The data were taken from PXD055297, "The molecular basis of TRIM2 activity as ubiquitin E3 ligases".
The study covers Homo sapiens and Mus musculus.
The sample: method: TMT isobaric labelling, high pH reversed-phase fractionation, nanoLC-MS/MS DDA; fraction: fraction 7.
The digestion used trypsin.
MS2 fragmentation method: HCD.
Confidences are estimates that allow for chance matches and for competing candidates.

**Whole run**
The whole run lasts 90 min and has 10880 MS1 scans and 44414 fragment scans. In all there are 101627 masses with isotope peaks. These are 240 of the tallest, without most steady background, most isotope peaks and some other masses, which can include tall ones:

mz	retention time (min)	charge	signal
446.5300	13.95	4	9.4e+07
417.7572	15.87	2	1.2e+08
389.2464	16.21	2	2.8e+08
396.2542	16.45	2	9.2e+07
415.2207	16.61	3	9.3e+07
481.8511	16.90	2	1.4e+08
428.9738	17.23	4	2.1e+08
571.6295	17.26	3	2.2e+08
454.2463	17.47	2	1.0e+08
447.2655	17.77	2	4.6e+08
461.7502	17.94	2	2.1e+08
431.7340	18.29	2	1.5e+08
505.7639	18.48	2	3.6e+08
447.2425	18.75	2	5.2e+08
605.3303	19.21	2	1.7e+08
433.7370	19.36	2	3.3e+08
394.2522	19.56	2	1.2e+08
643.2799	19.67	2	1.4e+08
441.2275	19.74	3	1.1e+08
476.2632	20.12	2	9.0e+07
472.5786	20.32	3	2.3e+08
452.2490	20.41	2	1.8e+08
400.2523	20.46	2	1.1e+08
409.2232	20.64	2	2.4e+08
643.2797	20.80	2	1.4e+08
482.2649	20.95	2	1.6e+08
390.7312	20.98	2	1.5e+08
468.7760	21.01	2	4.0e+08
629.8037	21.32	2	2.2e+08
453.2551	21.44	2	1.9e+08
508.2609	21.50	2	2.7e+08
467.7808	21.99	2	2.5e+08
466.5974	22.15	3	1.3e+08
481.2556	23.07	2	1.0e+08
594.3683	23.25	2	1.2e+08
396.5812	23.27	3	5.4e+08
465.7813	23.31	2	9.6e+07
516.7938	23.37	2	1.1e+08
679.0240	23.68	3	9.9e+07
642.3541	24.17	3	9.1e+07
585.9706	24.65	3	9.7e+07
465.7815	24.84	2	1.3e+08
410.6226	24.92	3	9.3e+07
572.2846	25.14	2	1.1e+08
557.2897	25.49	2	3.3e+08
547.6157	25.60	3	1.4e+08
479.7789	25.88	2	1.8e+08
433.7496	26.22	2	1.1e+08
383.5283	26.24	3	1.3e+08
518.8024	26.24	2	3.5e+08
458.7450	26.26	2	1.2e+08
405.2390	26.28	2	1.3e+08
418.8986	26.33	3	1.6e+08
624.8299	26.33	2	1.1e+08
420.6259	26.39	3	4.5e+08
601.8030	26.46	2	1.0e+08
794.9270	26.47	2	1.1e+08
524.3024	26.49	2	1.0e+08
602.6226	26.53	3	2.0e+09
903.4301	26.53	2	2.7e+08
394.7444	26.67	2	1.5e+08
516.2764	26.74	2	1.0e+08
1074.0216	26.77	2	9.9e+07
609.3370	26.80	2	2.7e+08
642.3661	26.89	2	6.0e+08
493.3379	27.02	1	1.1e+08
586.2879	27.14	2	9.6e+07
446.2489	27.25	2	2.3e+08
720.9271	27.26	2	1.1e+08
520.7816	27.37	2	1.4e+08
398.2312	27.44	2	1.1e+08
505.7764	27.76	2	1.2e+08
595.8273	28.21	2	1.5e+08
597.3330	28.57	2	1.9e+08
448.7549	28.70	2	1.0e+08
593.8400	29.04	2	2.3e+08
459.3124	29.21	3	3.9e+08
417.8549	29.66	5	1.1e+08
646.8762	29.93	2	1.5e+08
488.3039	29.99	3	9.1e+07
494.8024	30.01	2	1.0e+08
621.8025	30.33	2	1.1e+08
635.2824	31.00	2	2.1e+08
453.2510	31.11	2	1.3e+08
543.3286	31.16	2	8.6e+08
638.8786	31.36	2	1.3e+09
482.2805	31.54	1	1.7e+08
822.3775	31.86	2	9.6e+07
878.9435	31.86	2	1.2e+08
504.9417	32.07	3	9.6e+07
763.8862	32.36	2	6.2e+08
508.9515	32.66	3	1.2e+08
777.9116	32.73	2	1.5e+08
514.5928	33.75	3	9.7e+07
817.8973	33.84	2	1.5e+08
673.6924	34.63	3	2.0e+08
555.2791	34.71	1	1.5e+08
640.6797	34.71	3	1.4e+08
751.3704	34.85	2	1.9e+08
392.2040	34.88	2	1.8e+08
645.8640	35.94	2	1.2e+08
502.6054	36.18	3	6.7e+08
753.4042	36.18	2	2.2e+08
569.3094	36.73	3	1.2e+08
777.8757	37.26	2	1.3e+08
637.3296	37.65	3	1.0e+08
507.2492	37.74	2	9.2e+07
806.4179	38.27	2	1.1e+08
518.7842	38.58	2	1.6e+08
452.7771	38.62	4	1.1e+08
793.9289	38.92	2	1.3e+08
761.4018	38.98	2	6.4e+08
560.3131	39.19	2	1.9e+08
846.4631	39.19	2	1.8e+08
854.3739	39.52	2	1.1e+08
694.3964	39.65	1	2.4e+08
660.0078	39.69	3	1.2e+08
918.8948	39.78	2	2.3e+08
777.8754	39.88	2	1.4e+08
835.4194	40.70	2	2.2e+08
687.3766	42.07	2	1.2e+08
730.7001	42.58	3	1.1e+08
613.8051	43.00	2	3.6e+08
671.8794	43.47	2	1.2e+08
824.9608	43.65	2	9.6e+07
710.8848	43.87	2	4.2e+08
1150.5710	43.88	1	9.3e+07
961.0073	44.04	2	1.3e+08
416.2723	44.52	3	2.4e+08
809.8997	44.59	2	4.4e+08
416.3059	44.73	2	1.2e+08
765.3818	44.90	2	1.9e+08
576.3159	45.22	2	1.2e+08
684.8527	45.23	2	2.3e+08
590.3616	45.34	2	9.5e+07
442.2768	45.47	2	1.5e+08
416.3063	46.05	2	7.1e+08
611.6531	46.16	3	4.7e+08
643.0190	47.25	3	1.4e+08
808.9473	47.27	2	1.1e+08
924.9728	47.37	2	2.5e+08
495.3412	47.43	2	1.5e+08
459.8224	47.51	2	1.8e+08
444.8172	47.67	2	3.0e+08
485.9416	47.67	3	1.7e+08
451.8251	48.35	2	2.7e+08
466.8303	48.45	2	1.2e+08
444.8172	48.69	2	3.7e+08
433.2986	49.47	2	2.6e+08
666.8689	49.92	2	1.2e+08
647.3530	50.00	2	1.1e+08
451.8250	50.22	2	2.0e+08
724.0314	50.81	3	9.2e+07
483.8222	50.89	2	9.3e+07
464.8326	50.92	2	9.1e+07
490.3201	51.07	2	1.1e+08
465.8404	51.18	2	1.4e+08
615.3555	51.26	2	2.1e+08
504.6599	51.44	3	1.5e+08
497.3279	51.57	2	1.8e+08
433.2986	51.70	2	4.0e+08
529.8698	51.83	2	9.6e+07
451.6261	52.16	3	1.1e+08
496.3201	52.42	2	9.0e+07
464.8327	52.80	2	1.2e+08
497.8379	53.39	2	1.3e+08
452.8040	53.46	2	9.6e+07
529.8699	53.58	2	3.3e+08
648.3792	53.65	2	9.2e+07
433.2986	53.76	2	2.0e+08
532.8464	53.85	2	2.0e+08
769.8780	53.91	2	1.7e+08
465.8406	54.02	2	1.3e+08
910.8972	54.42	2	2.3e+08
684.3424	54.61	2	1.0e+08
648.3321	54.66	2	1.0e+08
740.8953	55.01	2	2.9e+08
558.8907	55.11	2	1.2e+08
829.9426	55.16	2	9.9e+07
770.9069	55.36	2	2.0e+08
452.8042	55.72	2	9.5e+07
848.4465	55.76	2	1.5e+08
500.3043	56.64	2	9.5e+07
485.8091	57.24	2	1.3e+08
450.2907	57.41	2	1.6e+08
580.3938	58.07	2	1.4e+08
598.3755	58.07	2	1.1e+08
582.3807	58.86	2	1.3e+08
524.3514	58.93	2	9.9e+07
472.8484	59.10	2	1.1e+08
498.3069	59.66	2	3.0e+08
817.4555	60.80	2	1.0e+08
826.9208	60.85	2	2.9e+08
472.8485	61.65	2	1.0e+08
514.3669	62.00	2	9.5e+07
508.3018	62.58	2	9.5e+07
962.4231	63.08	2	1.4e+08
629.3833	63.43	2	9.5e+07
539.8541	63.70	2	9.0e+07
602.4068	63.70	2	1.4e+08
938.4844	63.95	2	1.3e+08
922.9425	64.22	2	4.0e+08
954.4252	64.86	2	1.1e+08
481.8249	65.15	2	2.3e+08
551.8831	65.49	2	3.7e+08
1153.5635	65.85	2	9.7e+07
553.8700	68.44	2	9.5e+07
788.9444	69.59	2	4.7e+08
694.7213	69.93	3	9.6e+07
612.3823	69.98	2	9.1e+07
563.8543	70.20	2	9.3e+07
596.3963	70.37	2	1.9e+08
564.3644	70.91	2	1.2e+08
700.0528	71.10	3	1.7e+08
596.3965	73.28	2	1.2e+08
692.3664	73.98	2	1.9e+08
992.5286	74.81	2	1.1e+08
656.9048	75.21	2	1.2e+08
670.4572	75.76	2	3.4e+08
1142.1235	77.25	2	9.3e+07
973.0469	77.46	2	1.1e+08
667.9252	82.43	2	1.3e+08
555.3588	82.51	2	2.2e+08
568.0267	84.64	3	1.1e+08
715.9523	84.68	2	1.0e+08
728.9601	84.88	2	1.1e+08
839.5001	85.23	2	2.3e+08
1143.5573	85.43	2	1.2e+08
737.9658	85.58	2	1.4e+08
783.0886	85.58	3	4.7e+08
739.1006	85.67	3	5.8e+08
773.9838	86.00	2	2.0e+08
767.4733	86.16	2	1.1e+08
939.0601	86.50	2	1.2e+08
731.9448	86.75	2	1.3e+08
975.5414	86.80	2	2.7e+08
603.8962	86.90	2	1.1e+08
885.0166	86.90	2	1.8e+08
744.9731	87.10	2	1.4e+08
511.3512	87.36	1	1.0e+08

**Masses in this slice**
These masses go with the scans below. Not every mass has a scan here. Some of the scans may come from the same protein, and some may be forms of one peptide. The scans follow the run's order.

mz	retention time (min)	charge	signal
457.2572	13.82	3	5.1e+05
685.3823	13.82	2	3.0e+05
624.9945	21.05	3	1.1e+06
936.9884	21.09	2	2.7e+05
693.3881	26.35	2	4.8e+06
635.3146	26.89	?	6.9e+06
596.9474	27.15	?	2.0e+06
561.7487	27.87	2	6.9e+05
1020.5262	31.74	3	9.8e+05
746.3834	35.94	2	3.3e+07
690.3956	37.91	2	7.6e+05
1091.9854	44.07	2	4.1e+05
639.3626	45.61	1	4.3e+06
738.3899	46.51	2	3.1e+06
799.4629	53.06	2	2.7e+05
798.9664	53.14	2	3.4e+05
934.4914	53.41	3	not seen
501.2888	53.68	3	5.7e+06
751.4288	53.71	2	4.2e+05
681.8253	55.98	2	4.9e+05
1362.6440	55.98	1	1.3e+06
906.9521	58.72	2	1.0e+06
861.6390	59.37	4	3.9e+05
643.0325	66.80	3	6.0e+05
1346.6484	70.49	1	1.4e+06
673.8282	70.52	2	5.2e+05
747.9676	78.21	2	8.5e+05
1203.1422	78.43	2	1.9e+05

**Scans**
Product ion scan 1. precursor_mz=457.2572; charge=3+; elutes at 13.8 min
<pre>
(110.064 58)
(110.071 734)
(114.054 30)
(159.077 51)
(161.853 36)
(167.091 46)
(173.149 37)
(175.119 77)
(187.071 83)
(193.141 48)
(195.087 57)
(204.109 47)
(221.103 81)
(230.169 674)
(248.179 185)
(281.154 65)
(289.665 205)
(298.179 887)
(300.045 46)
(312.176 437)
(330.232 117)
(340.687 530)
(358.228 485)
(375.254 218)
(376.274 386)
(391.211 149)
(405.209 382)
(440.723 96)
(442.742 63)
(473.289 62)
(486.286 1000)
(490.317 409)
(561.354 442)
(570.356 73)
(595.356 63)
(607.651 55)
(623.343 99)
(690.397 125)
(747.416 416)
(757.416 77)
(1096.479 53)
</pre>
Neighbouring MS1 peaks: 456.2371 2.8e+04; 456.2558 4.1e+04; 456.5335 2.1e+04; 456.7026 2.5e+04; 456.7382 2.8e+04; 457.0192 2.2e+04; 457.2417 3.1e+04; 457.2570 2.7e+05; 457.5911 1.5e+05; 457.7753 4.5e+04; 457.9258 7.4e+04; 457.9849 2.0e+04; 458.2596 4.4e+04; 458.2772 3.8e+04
Match: [TMT6plex]-QQHGEANK[TMT6plex] [0.99]
Explained peaks: {"y1": 376.274, "y2": 490.317, "y3": 561.354, "y4": 690.397, "y5": 747.416, "y6++": 442.742, "b1": 358.228, "b2": 486.286, "b3": 623.343, "b3++": 312.176, "b4++": 340.687, "b5++": 405.209, "b6++": 440.723, "y2-NH3": 473.289, "a1": 330.232, "internal GE-CO": 159.077, "internal HG-CO": 167.091, "internal GE": 187.071, "internal HG": 195.087, "imm H": 110.071, "intact tag": 230.169}

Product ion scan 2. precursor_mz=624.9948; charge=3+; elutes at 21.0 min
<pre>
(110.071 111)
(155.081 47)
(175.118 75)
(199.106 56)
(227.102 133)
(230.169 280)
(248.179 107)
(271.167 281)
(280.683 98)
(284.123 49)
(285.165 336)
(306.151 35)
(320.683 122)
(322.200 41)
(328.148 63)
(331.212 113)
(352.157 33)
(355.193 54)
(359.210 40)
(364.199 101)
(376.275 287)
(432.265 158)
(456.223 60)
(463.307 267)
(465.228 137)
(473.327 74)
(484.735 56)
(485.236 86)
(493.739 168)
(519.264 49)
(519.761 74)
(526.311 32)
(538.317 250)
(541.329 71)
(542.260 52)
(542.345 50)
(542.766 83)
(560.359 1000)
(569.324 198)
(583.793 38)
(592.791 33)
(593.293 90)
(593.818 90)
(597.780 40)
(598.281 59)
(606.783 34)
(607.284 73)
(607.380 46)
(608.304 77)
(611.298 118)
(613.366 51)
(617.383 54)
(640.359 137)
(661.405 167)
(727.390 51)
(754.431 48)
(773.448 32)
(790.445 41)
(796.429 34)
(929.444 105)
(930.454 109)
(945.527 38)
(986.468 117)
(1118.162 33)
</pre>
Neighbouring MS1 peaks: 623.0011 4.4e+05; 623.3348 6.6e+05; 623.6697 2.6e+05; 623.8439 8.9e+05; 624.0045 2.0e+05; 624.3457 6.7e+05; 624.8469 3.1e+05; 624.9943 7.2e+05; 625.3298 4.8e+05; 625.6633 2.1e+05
Match: [TMT6plex]-TTHASSDGPETPSK[TMT6plex] [0.99]
Explained peaks: {"y1": 376.275, "y2": 463.307, "y3": 560.359, "y3++": 280.683, "y4": 661.405, "y5": 790.445, "b1": 331.212, "b2": 432.265, "b3": 569.324, "b3++": 285.165, "b4": 640.359, "b4++": 320.683, "b5": 727.390, "b5++": 364.199, "b7": 929.444, "b7++": 465.228, "b8": 986.468, "b8++": 493.739, "b9++": 542.260, "b10++": 606.783, "y3-H2O": 542.345, "y4-H2O++": 322.200, "y10-H2O++": 608.304, "b5-H2O++": 355.193, "b7-H2O++": 456.223, "b8-H2O++": 484.735, "b10-H2O++": 597.780, "a3": 541.329, "internal GP": 155.081, "internal TP": 199.106, "internal PE": 227.102, "internal GPE": 284.123, "internal PET": 328.148, "imm H": 110.071, "intact tag": 230.169, "b10-H2O++ isotope": 598.281, "b7 isotope": 930.454}

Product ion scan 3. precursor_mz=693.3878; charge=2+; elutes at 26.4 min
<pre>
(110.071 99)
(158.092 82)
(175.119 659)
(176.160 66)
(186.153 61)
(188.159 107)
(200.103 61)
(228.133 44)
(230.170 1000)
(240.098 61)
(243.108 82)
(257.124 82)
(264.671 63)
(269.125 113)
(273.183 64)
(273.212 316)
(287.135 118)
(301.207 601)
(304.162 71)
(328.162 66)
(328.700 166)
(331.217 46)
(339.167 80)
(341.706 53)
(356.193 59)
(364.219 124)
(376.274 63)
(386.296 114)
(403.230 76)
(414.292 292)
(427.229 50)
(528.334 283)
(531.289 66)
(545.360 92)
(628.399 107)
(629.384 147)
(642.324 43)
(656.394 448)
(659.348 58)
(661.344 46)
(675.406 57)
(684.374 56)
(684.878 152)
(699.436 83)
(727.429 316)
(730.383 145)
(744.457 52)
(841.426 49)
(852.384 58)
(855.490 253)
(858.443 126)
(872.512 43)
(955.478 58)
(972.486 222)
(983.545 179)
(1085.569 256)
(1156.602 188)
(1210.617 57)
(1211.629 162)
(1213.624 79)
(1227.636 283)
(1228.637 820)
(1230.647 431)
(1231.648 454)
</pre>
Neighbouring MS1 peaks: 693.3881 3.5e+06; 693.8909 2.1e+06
Match: [TMT6plex]-ALNQAQQVER [0.99]
Explained peaks: {"y1": 175.119, "y2": 304.162, "y3": 403.230, "y4": 531.289, "y5": 659.348, "y6": 730.383, "y7": 858.443, "y8": 972.486, "y9": 1085.569, "b1": 301.207, "b2": 414.292, "b3": 528.334, "b4": 656.394, "b5": 727.429, "b6": 855.490, "b7": 983.545, "y1-NH3": 158.092, "y2-NH3": 287.135, "y5-NH3": 642.324, "a1": 273.212, "a2": 386.296, "a4": 628.399, "a5": 699.436, "parent-NH3++": 684.878, "internal QA": 200.103, "internal LN": 228.133, "internal NQ": 243.108, "internal QQ": 257.124, "internal QAQ": 328.162, "internal LNQ": 356.193, "internal LNQA": 427.229, "intact tag": 230.170}

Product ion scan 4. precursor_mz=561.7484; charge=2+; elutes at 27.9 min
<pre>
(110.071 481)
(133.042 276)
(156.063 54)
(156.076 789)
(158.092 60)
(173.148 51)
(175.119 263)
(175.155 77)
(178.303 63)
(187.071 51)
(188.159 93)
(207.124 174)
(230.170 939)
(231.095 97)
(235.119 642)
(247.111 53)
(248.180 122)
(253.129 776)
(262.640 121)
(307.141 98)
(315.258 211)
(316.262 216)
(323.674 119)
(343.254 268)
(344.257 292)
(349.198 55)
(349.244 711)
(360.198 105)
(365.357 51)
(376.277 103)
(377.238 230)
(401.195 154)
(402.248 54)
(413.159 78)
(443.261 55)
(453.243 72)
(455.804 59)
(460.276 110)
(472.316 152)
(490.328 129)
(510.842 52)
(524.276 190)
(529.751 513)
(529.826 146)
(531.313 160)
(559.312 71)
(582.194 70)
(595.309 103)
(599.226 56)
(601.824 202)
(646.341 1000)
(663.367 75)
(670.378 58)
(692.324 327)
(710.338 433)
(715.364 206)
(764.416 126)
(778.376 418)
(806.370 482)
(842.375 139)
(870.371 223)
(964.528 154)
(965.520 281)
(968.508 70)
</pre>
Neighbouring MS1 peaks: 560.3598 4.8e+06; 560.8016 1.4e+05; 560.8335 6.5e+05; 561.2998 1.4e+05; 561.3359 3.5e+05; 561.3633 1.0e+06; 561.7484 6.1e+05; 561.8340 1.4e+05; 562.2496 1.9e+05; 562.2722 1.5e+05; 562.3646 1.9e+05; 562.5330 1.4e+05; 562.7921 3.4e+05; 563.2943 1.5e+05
Match: [TMT6plex]-FM[Oxidation]ADC[Carbamidomethyl]PH [0.99]
Explained peaks: {"y1": 156.076, "y2": 253.129, "y3": 413.159, "y5": 599.226, "b1": 377.238, "b2": 524.276, "b3": 595.309, "b4": 710.338, "b5": 870.371, "y2-H2O": 235.119, "b2-CH4SO": 460.276, "b3-CH4SO": 531.313, "b4-CH4SO": 646.341, "b4-H2O": 692.324, "b5-CH4SO": 806.370, "a1": 349.244, "a5": 842.375, "parent-CH4SO++": 529.751, "imm H": 110.071, "imm C(cam)": 133.042, "intact tag": 230.170}

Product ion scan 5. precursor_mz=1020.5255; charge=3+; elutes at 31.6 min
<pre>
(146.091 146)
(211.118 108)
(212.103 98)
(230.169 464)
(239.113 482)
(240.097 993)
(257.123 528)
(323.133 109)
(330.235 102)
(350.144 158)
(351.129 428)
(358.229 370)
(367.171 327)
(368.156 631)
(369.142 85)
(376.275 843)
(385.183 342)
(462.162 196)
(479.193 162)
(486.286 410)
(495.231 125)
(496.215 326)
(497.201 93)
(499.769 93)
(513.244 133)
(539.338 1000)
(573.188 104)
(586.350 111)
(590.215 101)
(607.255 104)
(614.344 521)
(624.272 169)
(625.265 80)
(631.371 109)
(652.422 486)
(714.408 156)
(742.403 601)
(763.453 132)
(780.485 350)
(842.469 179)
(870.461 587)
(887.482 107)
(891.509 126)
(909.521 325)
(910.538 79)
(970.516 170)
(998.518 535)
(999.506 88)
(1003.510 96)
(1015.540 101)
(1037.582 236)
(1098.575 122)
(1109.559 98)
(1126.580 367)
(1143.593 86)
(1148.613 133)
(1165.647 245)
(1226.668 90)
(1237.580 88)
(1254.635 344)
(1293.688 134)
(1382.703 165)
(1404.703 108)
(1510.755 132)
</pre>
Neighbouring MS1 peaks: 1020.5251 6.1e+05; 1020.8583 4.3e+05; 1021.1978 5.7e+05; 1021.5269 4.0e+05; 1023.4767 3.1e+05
Match: [TMT6plex]-QQQQQQQQQQQQQQQEQLYK[TMT6plex] [0.99]
Explained peaks: {"y1": 376.275, "y2": 539.338, "y3": 652.422, "y4": 780.485, "y5": 909.521, "y6": 1037.582, "y7": 1165.647, "y8": 1293.688, "b1": 358.229, "b2": 486.286, "b3": 614.344, "b4": 742.403, "b5": 870.461, "b6": 998.518, "b7": 1126.580, "b8": 1254.635, "b9": 1382.703, "b10": 1510.755, "y4-NH3": 763.453, "y5-H2O": 891.509, "y7-NH3": 1148.613, "b7-NH3": 1109.559, "a1": 330.235, "a3": 586.350, "a4": 714.408, "a5": 842.469, "internal QQ": 257.123, "internal QQQ": 385.183, "internal QQQQ": 513.244, "intact tag": 230.169}

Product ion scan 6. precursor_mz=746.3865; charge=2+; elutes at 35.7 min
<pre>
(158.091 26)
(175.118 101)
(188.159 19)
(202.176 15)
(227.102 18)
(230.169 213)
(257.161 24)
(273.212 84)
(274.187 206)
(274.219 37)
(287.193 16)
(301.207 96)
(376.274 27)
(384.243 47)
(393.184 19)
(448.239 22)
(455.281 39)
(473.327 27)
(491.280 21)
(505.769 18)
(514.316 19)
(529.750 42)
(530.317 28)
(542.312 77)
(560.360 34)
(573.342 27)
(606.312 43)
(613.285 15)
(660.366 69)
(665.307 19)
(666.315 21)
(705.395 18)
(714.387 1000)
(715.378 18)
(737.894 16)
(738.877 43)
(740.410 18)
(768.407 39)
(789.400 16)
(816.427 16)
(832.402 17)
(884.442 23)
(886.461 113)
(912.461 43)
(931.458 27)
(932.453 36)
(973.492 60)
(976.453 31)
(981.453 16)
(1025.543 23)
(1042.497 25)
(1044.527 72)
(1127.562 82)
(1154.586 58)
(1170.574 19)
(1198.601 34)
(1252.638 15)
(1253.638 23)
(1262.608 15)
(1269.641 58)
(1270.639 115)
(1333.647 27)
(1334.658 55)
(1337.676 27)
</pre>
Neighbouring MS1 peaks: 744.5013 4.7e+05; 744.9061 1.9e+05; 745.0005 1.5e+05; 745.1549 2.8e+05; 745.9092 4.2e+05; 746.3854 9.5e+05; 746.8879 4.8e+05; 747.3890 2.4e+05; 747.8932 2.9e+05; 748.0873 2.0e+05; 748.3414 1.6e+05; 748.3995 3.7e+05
Match: [TMT6plex]-AM[Oxidation]ASPESGLEVR [0.99]
Explained peaks: {"y1": 175.118, "y2": 274.187, "y5": 573.342, "y6": 660.366, "y7": 789.400, "y8": 886.461, "y9": 973.492, "y10": 1044.527, "b1": 301.207, "b2": 448.239, "b4": 606.312, "b6": 832.402, "b8": 976.453, "y1-NH3": 158.091, "y2-NH3": 257.161, "y11-CH4SO": 1127.562, "b2-CH4SO": 384.243, "b3-CH4SO": 455.281, "b4-CH4SO": 542.312, "b6-CH4SO": 768.407, "b8-CH4SO": 912.461, "b9-CH4SO": 1025.543, "b10-CH4SO": 1154.586, "a1": 273.212, "a3": 491.280, "parent-CH4SO++": 714.387, "internal PESGLE": 613.285, "intact tag": 230.169}

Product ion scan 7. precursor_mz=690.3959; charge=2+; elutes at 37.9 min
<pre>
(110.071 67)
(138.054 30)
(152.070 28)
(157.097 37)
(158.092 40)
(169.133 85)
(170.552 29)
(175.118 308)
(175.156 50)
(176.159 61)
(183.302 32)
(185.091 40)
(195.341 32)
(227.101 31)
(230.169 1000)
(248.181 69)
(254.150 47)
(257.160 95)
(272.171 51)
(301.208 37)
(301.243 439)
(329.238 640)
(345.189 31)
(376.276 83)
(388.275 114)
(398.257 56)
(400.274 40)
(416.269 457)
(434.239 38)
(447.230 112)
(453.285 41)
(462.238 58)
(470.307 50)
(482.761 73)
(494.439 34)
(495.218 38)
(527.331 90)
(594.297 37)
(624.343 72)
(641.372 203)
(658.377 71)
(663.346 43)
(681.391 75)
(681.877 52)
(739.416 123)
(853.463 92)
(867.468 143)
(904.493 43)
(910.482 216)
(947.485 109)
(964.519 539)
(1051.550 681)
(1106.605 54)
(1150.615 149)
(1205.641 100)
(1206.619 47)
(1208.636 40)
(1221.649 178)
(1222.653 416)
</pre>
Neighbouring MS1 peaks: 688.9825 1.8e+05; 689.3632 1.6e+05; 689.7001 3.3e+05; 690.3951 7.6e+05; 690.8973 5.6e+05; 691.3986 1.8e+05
Match: [TMT6plex]-VSPPENGPVVR [0.99]
Explained peaks: {"y1": 175.118, "y4": 470.307, "y5": 527.331, "y6": 641.372, "y8": 867.468, "y8++": 434.239, "y9": 964.519, "y9++": 482.761, "y10": 1051.550, "b1": 329.238, "b2": 416.269, "b5": 739.416, "b6": 853.463, "b7": 910.482, "b9": 1106.605, "y1-NH3": 158.092, "y2-NH3": 257.160, "y4-NH3": 453.285, "y6-NH3": 624.343, "y9-NH3": 947.485, "b2-H2O": 398.257, "a1": 301.243, "a2": 388.275, "parent-H2O++": 681.391, "parent-NH3++": 681.877, "internal SP-CO": 157.097, "internal SP": 185.091, "internal PE": 227.101, "internal GPV": 254.150, "internal PPENG": 495.218, "intact tag": 230.169}

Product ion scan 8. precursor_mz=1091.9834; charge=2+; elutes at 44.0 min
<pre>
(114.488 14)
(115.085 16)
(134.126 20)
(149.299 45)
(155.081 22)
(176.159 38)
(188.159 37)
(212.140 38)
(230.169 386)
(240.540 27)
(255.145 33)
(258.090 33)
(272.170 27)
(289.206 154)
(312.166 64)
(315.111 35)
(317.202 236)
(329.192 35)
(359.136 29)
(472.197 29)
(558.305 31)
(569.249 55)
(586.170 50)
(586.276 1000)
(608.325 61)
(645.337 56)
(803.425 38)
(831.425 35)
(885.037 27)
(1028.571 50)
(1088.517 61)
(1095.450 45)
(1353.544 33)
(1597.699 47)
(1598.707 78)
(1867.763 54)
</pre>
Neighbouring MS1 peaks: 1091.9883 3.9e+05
Match: [TMT6plex]-SPGSSWQEYGSSDPC[Carbamidomethyl]GPR [0.90]
Explained peaks: {"y2": 272.170, "y3": 329.192, "y5": 586.276, "y10": 1095.450, "b1": 317.202, "b4": 558.305, "b5": 645.337, "b6": 831.425, "b8": 1088.517, "b13": 1597.699, "y2-NH3": 255.145, "y3-NH3": 312.166, "y4-NH3": 472.197, "y5-NH3": 569.249, "a1": 289.206, "a6": 803.425, "internal PG": 155.081, "internal PC[Carbamidomethyl]": 258.090, "internal PC[Carbamidomethyl]G": 315.111, "intact tag": 230.169, "b13 isotope": 1598.707}

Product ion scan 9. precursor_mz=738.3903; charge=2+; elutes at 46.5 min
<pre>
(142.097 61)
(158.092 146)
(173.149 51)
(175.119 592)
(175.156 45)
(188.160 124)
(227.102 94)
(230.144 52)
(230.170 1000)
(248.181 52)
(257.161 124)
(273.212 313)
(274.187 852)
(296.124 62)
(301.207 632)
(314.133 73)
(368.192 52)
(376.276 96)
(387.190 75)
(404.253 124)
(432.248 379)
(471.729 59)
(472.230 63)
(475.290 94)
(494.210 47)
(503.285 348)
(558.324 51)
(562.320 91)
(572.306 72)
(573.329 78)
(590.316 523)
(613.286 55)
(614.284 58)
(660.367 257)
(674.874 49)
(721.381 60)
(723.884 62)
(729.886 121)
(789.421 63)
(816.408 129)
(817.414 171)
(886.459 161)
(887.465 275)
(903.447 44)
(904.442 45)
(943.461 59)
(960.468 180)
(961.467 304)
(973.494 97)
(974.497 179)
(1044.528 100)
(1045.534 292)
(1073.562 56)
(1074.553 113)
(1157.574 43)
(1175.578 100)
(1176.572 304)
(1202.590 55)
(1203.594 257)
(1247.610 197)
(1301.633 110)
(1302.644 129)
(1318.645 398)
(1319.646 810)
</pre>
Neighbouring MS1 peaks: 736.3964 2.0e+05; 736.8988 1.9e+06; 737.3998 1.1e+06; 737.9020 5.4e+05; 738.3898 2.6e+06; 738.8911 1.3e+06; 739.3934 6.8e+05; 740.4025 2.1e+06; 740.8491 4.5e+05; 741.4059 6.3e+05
Against scan 6, the neutral mass is about 15.99 Da lighter. Recurring here: scan 6's b1, y1, y2, y5, y6, y8, y9 and y10. Shifted by that mass: scan 6's b2 to 432.248, b4 to 590.316, b6 to 816.408, b8 to 960.468.
Match: [TMT6plex]-AMASPESGLEVR [0.99]
Explained peaks: {"y1": 175.119, "y2": 274.187, "y5": 573.329, "y6": 660.367, "y7": 789.421, "y8": 886.459, "y9": 973.494, "y10": 1044.528, "y11": 1175.578, "b1": 301.207, "b2": 432.248, "b3": 503.285, "b4": 590.316, "b6": 816.408, "b7": 903.447, "b8": 960.468, "b9": 1073.562, "b10": 1202.590, "y1-NH3": 158.092, "y2-NH3": 257.161, "y11-H2O": 1157.574, "b4-H2O": 572.306, "a1": 273.212, "a2": 404.253, "a3": 475.290, "a4": 562.320, "parent-NH3++": 729.886, "internal PE": 227.102, "internal SPE-H2O": 296.124, "internal SPE": 314.133, "internal ESGL": 387.190, "internal PESGLE": 613.286, "intact tag": 230.170}

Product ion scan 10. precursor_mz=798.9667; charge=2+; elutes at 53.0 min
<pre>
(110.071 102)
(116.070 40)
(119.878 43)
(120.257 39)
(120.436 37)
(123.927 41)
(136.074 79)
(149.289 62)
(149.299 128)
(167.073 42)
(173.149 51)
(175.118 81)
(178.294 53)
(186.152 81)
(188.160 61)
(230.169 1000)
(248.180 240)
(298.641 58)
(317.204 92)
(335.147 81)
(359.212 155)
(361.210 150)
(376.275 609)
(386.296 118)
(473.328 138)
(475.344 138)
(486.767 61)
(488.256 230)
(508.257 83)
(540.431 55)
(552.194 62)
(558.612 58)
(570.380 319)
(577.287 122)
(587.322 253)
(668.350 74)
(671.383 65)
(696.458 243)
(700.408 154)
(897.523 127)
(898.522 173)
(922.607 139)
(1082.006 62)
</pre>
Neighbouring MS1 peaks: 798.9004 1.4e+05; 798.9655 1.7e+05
Match: [TMT6plex]-EEVLPTEPPK[TMT6plex] [0.99]
Explained peaks: {"y1": 376.275, "y2": 473.328, "y3": 570.380, "y6": 897.523, "b1": 359.212, "b2": 488.256, "b3": 587.322, "b4": 700.408, "intact tag": 230.169}

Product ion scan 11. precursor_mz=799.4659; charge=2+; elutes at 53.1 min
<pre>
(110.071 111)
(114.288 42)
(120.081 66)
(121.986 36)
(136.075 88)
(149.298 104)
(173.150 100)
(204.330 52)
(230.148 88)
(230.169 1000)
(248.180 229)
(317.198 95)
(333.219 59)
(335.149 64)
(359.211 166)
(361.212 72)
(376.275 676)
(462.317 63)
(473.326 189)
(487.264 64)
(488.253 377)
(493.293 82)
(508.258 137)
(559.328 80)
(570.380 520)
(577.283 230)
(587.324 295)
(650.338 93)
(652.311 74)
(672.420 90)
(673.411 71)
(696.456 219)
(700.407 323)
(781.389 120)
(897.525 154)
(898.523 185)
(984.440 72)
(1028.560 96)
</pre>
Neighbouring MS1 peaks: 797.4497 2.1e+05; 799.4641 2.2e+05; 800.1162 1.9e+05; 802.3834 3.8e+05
Match: [TMT6plex]-EEVLPTEPPK[TMT6plex] at M+1 [0.99]
Explained peaks: {"y1": 376.275, "y2": 473.326, "y3": 570.380, "y6": 897.525, "b1": 359.211, "b2": 488.253, "b3": 587.324, "b4": 700.407, "a3": 559.328, "intact tag": 230.169, "y6 isotope": 898.523}

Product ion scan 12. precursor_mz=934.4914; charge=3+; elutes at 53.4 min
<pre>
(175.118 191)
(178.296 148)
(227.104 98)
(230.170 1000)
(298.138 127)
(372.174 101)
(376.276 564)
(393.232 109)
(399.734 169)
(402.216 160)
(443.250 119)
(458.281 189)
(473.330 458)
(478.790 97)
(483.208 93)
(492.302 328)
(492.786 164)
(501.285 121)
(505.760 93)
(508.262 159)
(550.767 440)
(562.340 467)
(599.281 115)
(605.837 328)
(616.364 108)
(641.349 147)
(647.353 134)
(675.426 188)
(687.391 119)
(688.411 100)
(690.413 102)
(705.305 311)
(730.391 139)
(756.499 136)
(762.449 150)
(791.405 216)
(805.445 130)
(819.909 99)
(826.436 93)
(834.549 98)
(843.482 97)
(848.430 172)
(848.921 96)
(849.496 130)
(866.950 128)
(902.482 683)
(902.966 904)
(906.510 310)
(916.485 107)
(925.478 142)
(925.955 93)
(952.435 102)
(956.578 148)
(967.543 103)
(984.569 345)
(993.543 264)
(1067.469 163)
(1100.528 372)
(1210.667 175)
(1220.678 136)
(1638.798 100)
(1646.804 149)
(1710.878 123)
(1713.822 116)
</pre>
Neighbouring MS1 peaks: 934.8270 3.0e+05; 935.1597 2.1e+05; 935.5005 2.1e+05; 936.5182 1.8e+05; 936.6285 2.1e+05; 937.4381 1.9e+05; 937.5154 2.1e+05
Match: [TMT6plex]-REGLVAEPEAQGDGGLSGSSLGEK[TMT6plex] [0.99]
Explained peaks: {"y1": 376.276, "y3": 562.340, "y4": 675.426, "y5": 762.449, "y6": 849.496, "y7": 906.510, "y8": 993.543, "y11": 1220.678, "b7": 984.569, "b7++": 492.786, "b9": 1210.667, "b9++": 605.837, "b10++": 641.349, "b13++": 791.405, "b14++": 819.909, "b15++": 848.430, "b7-NH3": 967.543, "a7": 956.578, "internal AEP": 298.138, "intact tag": 230.170}

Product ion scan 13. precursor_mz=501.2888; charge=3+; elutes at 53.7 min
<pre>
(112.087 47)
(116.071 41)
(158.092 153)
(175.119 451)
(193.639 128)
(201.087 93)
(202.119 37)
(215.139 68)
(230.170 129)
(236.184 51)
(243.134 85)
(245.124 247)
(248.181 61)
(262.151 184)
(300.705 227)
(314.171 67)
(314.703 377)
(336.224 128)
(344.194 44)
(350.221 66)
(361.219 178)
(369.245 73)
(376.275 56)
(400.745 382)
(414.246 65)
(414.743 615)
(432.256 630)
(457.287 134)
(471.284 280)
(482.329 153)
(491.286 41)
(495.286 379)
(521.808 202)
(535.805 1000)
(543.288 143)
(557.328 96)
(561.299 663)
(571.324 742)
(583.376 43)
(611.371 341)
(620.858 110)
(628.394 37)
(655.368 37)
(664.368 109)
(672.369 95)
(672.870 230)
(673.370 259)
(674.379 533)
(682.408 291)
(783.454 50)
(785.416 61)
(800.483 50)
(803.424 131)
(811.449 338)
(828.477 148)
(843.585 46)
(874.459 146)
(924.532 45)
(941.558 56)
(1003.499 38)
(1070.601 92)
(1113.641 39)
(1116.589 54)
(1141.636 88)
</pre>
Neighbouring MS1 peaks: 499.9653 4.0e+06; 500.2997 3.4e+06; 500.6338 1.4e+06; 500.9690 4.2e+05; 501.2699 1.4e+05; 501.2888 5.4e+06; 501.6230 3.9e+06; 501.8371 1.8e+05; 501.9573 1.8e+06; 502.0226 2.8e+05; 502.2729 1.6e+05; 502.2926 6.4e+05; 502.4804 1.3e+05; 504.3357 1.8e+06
Match: [TMT6plex]-RLEAELEAVSR [0.99]
Explained peaks: {"y1": 175.119, "y2": 262.151, "y3": 361.219, "y4": 432.256, "y5": 561.299, "y6": 674.379, "y7": 803.424, "y8": 874.459, "y9": 1003.499, "y10": 1116.589, "b1++": 193.639, "b3": 628.394, "b3++": 314.703, "b4++": 350.221, "b5": 828.477, "b5++": 414.743, "b6": 941.558, "b6++": 471.284, "b7": 1070.601, "b7++": 535.805, "b8": 1141.636, "b8++": 571.324, "b9++": 620.858, "b10++": 664.368, "y1-NH3": 158.092, "y2-NH3": 245.124, "y3-NH3": 344.194, "y4-H2O": 414.246, "y5-H2O": 543.288, "y7-H2O": 785.416, "b2-NH3": 482.329, "b3-NH3": 611.371, "b4-NH3": 682.408, "b5-NH3": 811.449, "b6-NH3": 924.532, "b10-H2O++": 655.368, "a5": 800.483, "a8": 1113.641, "parent-H2O+++": 495.286, "internal EA": 201.087, "internal LE-CO": 215.139, "internal LE": 243.134, "internal LEA": 314.171, "imm R-NH3": 112.087, "intact tag": 230.170}

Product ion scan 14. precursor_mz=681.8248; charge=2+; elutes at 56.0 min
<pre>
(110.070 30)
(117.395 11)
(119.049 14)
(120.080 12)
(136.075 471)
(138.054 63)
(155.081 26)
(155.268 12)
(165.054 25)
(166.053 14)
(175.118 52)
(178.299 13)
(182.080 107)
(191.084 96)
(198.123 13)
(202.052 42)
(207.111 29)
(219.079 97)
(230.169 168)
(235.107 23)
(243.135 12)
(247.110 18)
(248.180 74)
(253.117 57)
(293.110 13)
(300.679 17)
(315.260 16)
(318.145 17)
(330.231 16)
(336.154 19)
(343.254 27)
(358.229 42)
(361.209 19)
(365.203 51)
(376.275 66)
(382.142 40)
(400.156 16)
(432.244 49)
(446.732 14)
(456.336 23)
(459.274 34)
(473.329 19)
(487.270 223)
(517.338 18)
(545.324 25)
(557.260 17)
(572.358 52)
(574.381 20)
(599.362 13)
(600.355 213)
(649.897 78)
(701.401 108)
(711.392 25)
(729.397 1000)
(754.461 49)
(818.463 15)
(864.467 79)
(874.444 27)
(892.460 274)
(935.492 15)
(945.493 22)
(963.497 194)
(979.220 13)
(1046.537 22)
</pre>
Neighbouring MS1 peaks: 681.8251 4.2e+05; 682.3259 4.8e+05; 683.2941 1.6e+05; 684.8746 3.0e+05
Match: [TMT6plex]-GAEIEYAM[Oxidation]AY [0.99]
Explained peaks: {"y1": 182.080, "y2": 253.117, "y3": 400.156, "b2": 358.229, "b3": 487.270, "b4": 600.355, "b5": 729.397, "b6": 892.460, "b7": 963.497, "y2-H2O": 235.107, "y3-CH4SO": 336.154, "y3-H2O": 382.142, "b5-H2O": 711.392, "b6-H2O": 874.444, "b7-H2O": 945.493, "b8-CH4SO": 1046.537, "a2": 330.231, "a3": 459.274, "a4": 572.358, "a5": 701.401, "a6": 864.467, "internal AM[Oxidation]-CO": 191.084, "internal AM[Oxidation]": 219.079, "internal EI": 243.135, "internal EY": 293.110, "imm Y": 136.075, "intact tag": 230.169}

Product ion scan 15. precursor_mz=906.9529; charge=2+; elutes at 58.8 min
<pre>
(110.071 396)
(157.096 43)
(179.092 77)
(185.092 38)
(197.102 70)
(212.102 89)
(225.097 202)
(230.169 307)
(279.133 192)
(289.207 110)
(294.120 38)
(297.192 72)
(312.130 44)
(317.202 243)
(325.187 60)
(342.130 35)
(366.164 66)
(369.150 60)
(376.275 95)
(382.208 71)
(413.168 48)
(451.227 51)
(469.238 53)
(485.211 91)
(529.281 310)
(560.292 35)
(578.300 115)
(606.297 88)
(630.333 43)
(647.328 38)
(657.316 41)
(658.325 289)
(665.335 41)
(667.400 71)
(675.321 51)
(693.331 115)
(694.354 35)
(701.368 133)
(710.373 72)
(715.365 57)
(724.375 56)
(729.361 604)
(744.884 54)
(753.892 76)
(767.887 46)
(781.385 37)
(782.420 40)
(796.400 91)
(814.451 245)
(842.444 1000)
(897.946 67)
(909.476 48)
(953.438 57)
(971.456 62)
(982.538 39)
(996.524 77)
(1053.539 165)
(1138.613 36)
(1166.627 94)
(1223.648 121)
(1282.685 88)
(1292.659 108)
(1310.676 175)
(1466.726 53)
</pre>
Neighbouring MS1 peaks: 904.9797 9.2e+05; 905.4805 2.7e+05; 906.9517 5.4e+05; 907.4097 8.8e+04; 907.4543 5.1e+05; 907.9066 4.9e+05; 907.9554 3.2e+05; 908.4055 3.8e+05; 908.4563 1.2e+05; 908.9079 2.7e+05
Match: [TMT6plex]-SPDEALPGGLGSHSPY [0.99]
Explained peaks: {"y2": 279.133, "y3": 366.164, "y10": 971.456, "b1": 317.202, "b3": 529.281, "b4": 658.325, "b5": 729.361, "b6": 842.444, "b8": 996.524, "b9": 1053.539, "b10": 1166.627, "b11": 1223.648, "b12": 1310.676, "b13++": 724.375, "b14++": 767.887, "y4-H2O": 485.211, "y10-H2O": 953.438, "b12-H2O": 1292.659, "b13-H2O++": 715.365, "a1": 289.207, "a5": 701.368, "a6": 814.451, "a12": 1282.685, "parent-H2O++": 897.946, "internal SP-CO": 157.096, "internal SP": 185.092, "internal SH-CO": 197.102, "internal PGG": 212.102, "internal SH": 225.097, "internal SHS-H2O": 294.120, "internal SHS": 312.130, "internal LPGG": 325.187, "internal PDE": 342.130, "internal GSHS": 369.150, "internal PGGLG": 382.208, "internal PDEA": 413.168, "internal PGGLGS": 469.238, "imm H": 110.071, "intact tag": 230.169}

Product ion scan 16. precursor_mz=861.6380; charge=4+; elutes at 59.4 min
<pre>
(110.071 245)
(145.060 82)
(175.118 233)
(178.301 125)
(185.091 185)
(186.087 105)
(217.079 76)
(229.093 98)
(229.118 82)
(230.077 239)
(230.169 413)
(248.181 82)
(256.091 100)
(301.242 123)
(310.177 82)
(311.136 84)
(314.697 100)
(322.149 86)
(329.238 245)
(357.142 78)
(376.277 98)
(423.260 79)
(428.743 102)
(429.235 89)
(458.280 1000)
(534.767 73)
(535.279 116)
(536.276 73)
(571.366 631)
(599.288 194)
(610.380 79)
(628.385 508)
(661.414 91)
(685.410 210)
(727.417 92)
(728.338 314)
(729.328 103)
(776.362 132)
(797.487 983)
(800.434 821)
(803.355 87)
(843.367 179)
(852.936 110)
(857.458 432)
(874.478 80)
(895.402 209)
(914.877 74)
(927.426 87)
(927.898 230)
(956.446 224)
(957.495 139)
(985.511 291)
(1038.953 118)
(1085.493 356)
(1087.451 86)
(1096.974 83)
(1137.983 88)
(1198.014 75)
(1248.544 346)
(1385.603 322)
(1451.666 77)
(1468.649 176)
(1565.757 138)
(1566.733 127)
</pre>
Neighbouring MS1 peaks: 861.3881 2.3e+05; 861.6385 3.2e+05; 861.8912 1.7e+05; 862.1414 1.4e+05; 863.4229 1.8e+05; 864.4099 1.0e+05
Match: no reliable match
A peptide near this m/z would explain some peaks: [TMT6plex]-VEIGGDGQTTDGTEPSHM[Oxidation]HYELDENYFR, charge 4, m/z 861.39; its peaks: y1 175.118, b2 458.280, b3 571.366, b4 628.385, b5 685.410, y5 728.338, b6 800.434, y6 843.367, b7 857.458, y7 956.446, b8 985.511, y8 1085.493, y10 1385.603

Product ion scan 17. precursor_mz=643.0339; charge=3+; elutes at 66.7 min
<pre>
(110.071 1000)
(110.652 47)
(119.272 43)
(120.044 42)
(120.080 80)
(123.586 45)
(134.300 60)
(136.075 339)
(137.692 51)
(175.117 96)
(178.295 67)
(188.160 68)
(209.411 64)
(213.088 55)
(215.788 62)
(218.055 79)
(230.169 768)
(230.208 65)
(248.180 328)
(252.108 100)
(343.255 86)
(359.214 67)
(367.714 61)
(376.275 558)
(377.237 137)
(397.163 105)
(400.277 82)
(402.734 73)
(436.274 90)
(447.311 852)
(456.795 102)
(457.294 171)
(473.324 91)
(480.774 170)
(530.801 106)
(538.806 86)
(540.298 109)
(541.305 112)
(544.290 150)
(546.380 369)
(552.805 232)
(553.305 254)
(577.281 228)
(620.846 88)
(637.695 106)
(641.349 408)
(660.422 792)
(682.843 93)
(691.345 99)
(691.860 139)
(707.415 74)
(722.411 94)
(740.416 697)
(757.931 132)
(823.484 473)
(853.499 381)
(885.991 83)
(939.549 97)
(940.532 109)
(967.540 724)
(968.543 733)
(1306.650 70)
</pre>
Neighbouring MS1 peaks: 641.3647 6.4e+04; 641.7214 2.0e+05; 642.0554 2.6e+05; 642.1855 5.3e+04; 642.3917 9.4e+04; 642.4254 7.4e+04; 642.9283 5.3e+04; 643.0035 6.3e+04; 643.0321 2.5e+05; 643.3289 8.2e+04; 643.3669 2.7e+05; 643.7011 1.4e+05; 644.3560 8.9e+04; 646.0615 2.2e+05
Match: [TMT6plex]-FYTVINHYNVAK[TMT6plex] [0.99]
Explained peaks: {"y1": 376.275, "y2": 447.311, "y3": 546.380, "y4": 660.422, "y5": 823.484, "y6++": 480.774, "b1": 377.237, "b2": 540.298, "b3": 641.349, "b4": 740.416, "b5": 853.499, "b6": 967.540, "b7++": 552.805, "b4-H2O": 722.411, "b7-NH3++": 544.290, "b9-NH3++": 682.843, "a6": 939.549, "internal NH": 252.108, "imm H": 110.071, "imm F": 120.080, "imm Y": 136.075, "intact tag": 230.169, "b7++ isotope": 553.305, "b6 isotope": 968.543}

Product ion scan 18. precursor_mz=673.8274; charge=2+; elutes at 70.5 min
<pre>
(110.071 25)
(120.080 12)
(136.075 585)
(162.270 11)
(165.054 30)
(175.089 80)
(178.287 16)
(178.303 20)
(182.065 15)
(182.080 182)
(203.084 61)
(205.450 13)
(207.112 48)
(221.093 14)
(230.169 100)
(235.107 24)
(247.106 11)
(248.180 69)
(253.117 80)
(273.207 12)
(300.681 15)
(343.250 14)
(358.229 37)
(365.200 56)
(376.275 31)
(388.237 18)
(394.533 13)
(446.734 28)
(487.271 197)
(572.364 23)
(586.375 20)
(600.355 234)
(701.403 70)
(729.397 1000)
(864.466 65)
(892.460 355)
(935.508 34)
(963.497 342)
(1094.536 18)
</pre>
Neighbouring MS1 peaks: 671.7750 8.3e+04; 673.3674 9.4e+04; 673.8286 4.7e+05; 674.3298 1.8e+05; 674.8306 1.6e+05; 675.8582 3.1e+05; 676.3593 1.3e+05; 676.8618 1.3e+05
Compared with scan 14, this peptide measures about 15.99 Da lighter. The peaks in common include that scan's b2, b3, b4, b5, b6, b7, y1 and y2.
Match: [TMT6plex]-GAEIEYAMAY [0.99]
Explained peaks: {"y1": 182.080, "y2": 253.117, "b2": 358.229, "b3": 487.271, "b4": 600.355, "b5": 729.397, "b6": 892.460, "b7": 963.497, "b8": 1094.536, "y2-H2O": 235.107, "a4": 572.364, "a5": 701.403, "a6": 864.466, "a7": 935.508, "internal AM-CO": 175.089, "internal AM": 203.084, "imm Y": 136.075, "intact tag": 230.169}

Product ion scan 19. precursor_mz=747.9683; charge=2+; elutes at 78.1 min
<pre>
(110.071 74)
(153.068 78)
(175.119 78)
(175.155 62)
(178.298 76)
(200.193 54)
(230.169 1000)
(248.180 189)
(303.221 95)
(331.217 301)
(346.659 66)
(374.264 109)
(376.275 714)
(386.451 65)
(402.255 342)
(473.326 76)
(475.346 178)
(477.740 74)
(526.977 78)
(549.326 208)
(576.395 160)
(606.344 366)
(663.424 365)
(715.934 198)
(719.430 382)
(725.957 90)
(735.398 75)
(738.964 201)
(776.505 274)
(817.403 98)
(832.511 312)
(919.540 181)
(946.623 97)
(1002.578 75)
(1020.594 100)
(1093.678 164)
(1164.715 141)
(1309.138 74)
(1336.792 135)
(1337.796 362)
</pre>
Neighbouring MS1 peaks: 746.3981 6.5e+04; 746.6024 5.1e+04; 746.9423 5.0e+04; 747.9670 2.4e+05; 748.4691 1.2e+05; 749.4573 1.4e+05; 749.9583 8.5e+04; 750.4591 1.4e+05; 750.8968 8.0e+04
Match: [TMT6plex]-TAFGIISTVK[TMT6plex] [0.99]
Explained peaks: {"y1": 376.275, "y2": 475.346, "y3": 576.395, "y4": 663.424, "y5": 776.505, "y7": 946.623, "y8": 1093.678, "y9": 1164.715, "b1": 331.217, "b2": 402.255, "b3": 549.326, "b4": 606.344, "b5": 719.430, "b6": 832.511, "b7": 919.540, "b8": 1020.594, "b8-H2O": 1002.578, "a1": 303.221, "a2": 374.264, "parent-H2O++": 738.964, "intact tag": 230.169}

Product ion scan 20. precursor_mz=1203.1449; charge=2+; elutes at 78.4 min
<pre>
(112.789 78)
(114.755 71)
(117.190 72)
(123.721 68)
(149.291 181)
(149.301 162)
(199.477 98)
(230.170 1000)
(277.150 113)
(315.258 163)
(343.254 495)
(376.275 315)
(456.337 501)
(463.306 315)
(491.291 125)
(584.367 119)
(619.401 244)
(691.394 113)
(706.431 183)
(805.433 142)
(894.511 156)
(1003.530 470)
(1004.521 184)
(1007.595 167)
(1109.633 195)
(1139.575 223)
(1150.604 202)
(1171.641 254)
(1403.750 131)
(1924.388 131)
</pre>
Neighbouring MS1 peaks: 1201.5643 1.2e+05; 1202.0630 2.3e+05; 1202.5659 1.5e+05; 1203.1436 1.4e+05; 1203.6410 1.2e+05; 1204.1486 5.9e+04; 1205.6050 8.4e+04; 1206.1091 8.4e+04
Match: [TMT6plex]-LIYSTSLTM[Oxidation]FPTNNNSK[TMT6plex] [0.99]
Explained peaks: {"y1": 376.275, "y2": 463.306, "y4": 691.394, "y5": 805.433, "y7": 1003.530, "y8": 1150.604, "b1": 343.254, "b2": 456.337, "b3": 619.401, "b4": 706.431, "b6": 894.511, "b7": 1007.595, "a1": 315.258, "intact tag": 230.170}

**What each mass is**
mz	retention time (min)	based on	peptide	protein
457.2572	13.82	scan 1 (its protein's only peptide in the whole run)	[TMT6plex]-QQHGEANK[TMT6plex]	Bcas2 (rests on one peptide)
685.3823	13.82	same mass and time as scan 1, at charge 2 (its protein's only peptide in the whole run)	[TMT6plex]-QQHGEANK[TMT6plex]	Bcas2 (rests on one peptide)
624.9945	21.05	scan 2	[TMT6plex]-TTHASSDGPETPSK[TMT6plex]	Prrc2b
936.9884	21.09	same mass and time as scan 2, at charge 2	[TMT6plex]-TTHASSDGPETPSK[TMT6plex]	Prrc2b
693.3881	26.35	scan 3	[TMT6plex]-ALNQAQQVER	Clip2
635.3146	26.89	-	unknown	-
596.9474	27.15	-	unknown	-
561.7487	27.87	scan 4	[TMT6plex]-FM[Oxidation]ADC[Carbamidomethyl]PH	Rab14
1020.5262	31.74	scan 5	[TMT6plex]-QQQQQQQQQQQQQQQEQLYK[TMT6plex]	Prrc2b
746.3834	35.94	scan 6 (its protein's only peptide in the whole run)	[TMT6plex]-AM[Oxidation]ASPESGLEVR	Dvl3 (rests on one peptide)
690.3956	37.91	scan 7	[TMT6plex]-VSPPENGPVVR	Prrc2b
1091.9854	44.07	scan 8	[TMT6plex]-SPGSSWQEYGSSDPC[Carbamidomethyl]GPR	Prrc2b
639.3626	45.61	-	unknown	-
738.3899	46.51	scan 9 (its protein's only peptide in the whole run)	[TMT6plex]-AMASPESGLEVR	Dvl3 (rests on one peptide)
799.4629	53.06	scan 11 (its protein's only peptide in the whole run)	[TMT6plex]-EEVLPTEPPK[TMT6plex] at M+1	Rad51ap1 (rests on one peptide)
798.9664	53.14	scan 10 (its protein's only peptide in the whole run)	[TMT6plex]-EEVLPTEPPK[TMT6plex]	Rad51ap1 (rests on one peptide)
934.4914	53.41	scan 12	[TMT6plex]-REGLVAEPEAQGDGGLSGSSLGEK[TMT6plex]	Prrc2b
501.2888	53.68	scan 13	[TMT6plex]-RLEAELEAVSR	Clip2
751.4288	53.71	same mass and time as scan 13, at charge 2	[TMT6plex]-RLEAELEAVSR	Clip2
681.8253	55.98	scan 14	[TMT6plex]-GAEIEYAM[Oxidation]AY	Mydgf
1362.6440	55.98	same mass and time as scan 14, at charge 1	[TMT6plex]-GAEIEYAM[Oxidation]AY	Mydgf
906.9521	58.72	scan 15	[TMT6plex]-SPDEALPGGLGSHSPY	Prrc2b
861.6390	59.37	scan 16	unknown	-
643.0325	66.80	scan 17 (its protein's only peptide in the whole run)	[TMT6plex]-FYTVINHYNVAK[TMT6plex]	Nsg1 (rests on one peptide)
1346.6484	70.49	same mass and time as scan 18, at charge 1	[TMT6plex]-GAEIEYAMAY	Mydgf
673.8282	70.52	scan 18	[TMT6plex]-GAEIEYAMAY	Mydgf
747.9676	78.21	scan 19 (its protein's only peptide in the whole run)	[TMT6plex]-TAFGIISTVK[TMT6plex]	Rpp30 (rests on one peptide)
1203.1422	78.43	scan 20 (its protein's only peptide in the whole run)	[TMT6plex]-LIYSTSLTM[Oxidation]FPTNNNSK[TMT6plex]	mt-Nd2 (rests on one peptide)

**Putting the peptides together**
- Scans 2, 5, 7, 8, 12 and 15: 6 peptides of Proline-rich coiled-coil 2B (Prrc2b, F8WHT3). These scans cover residues 561-571, 640-659, 1241-1258, 1400-1423, 1480-1495 and 1500-1513 of its 2230 residues.
- Scans 3 and 13: 2 peptides of CAP-Gly domain-containing linker protein 2 (Clip2, Q9Z0H8). These scans cover residues 877-887 and 1001-1010 of its 1047 residues.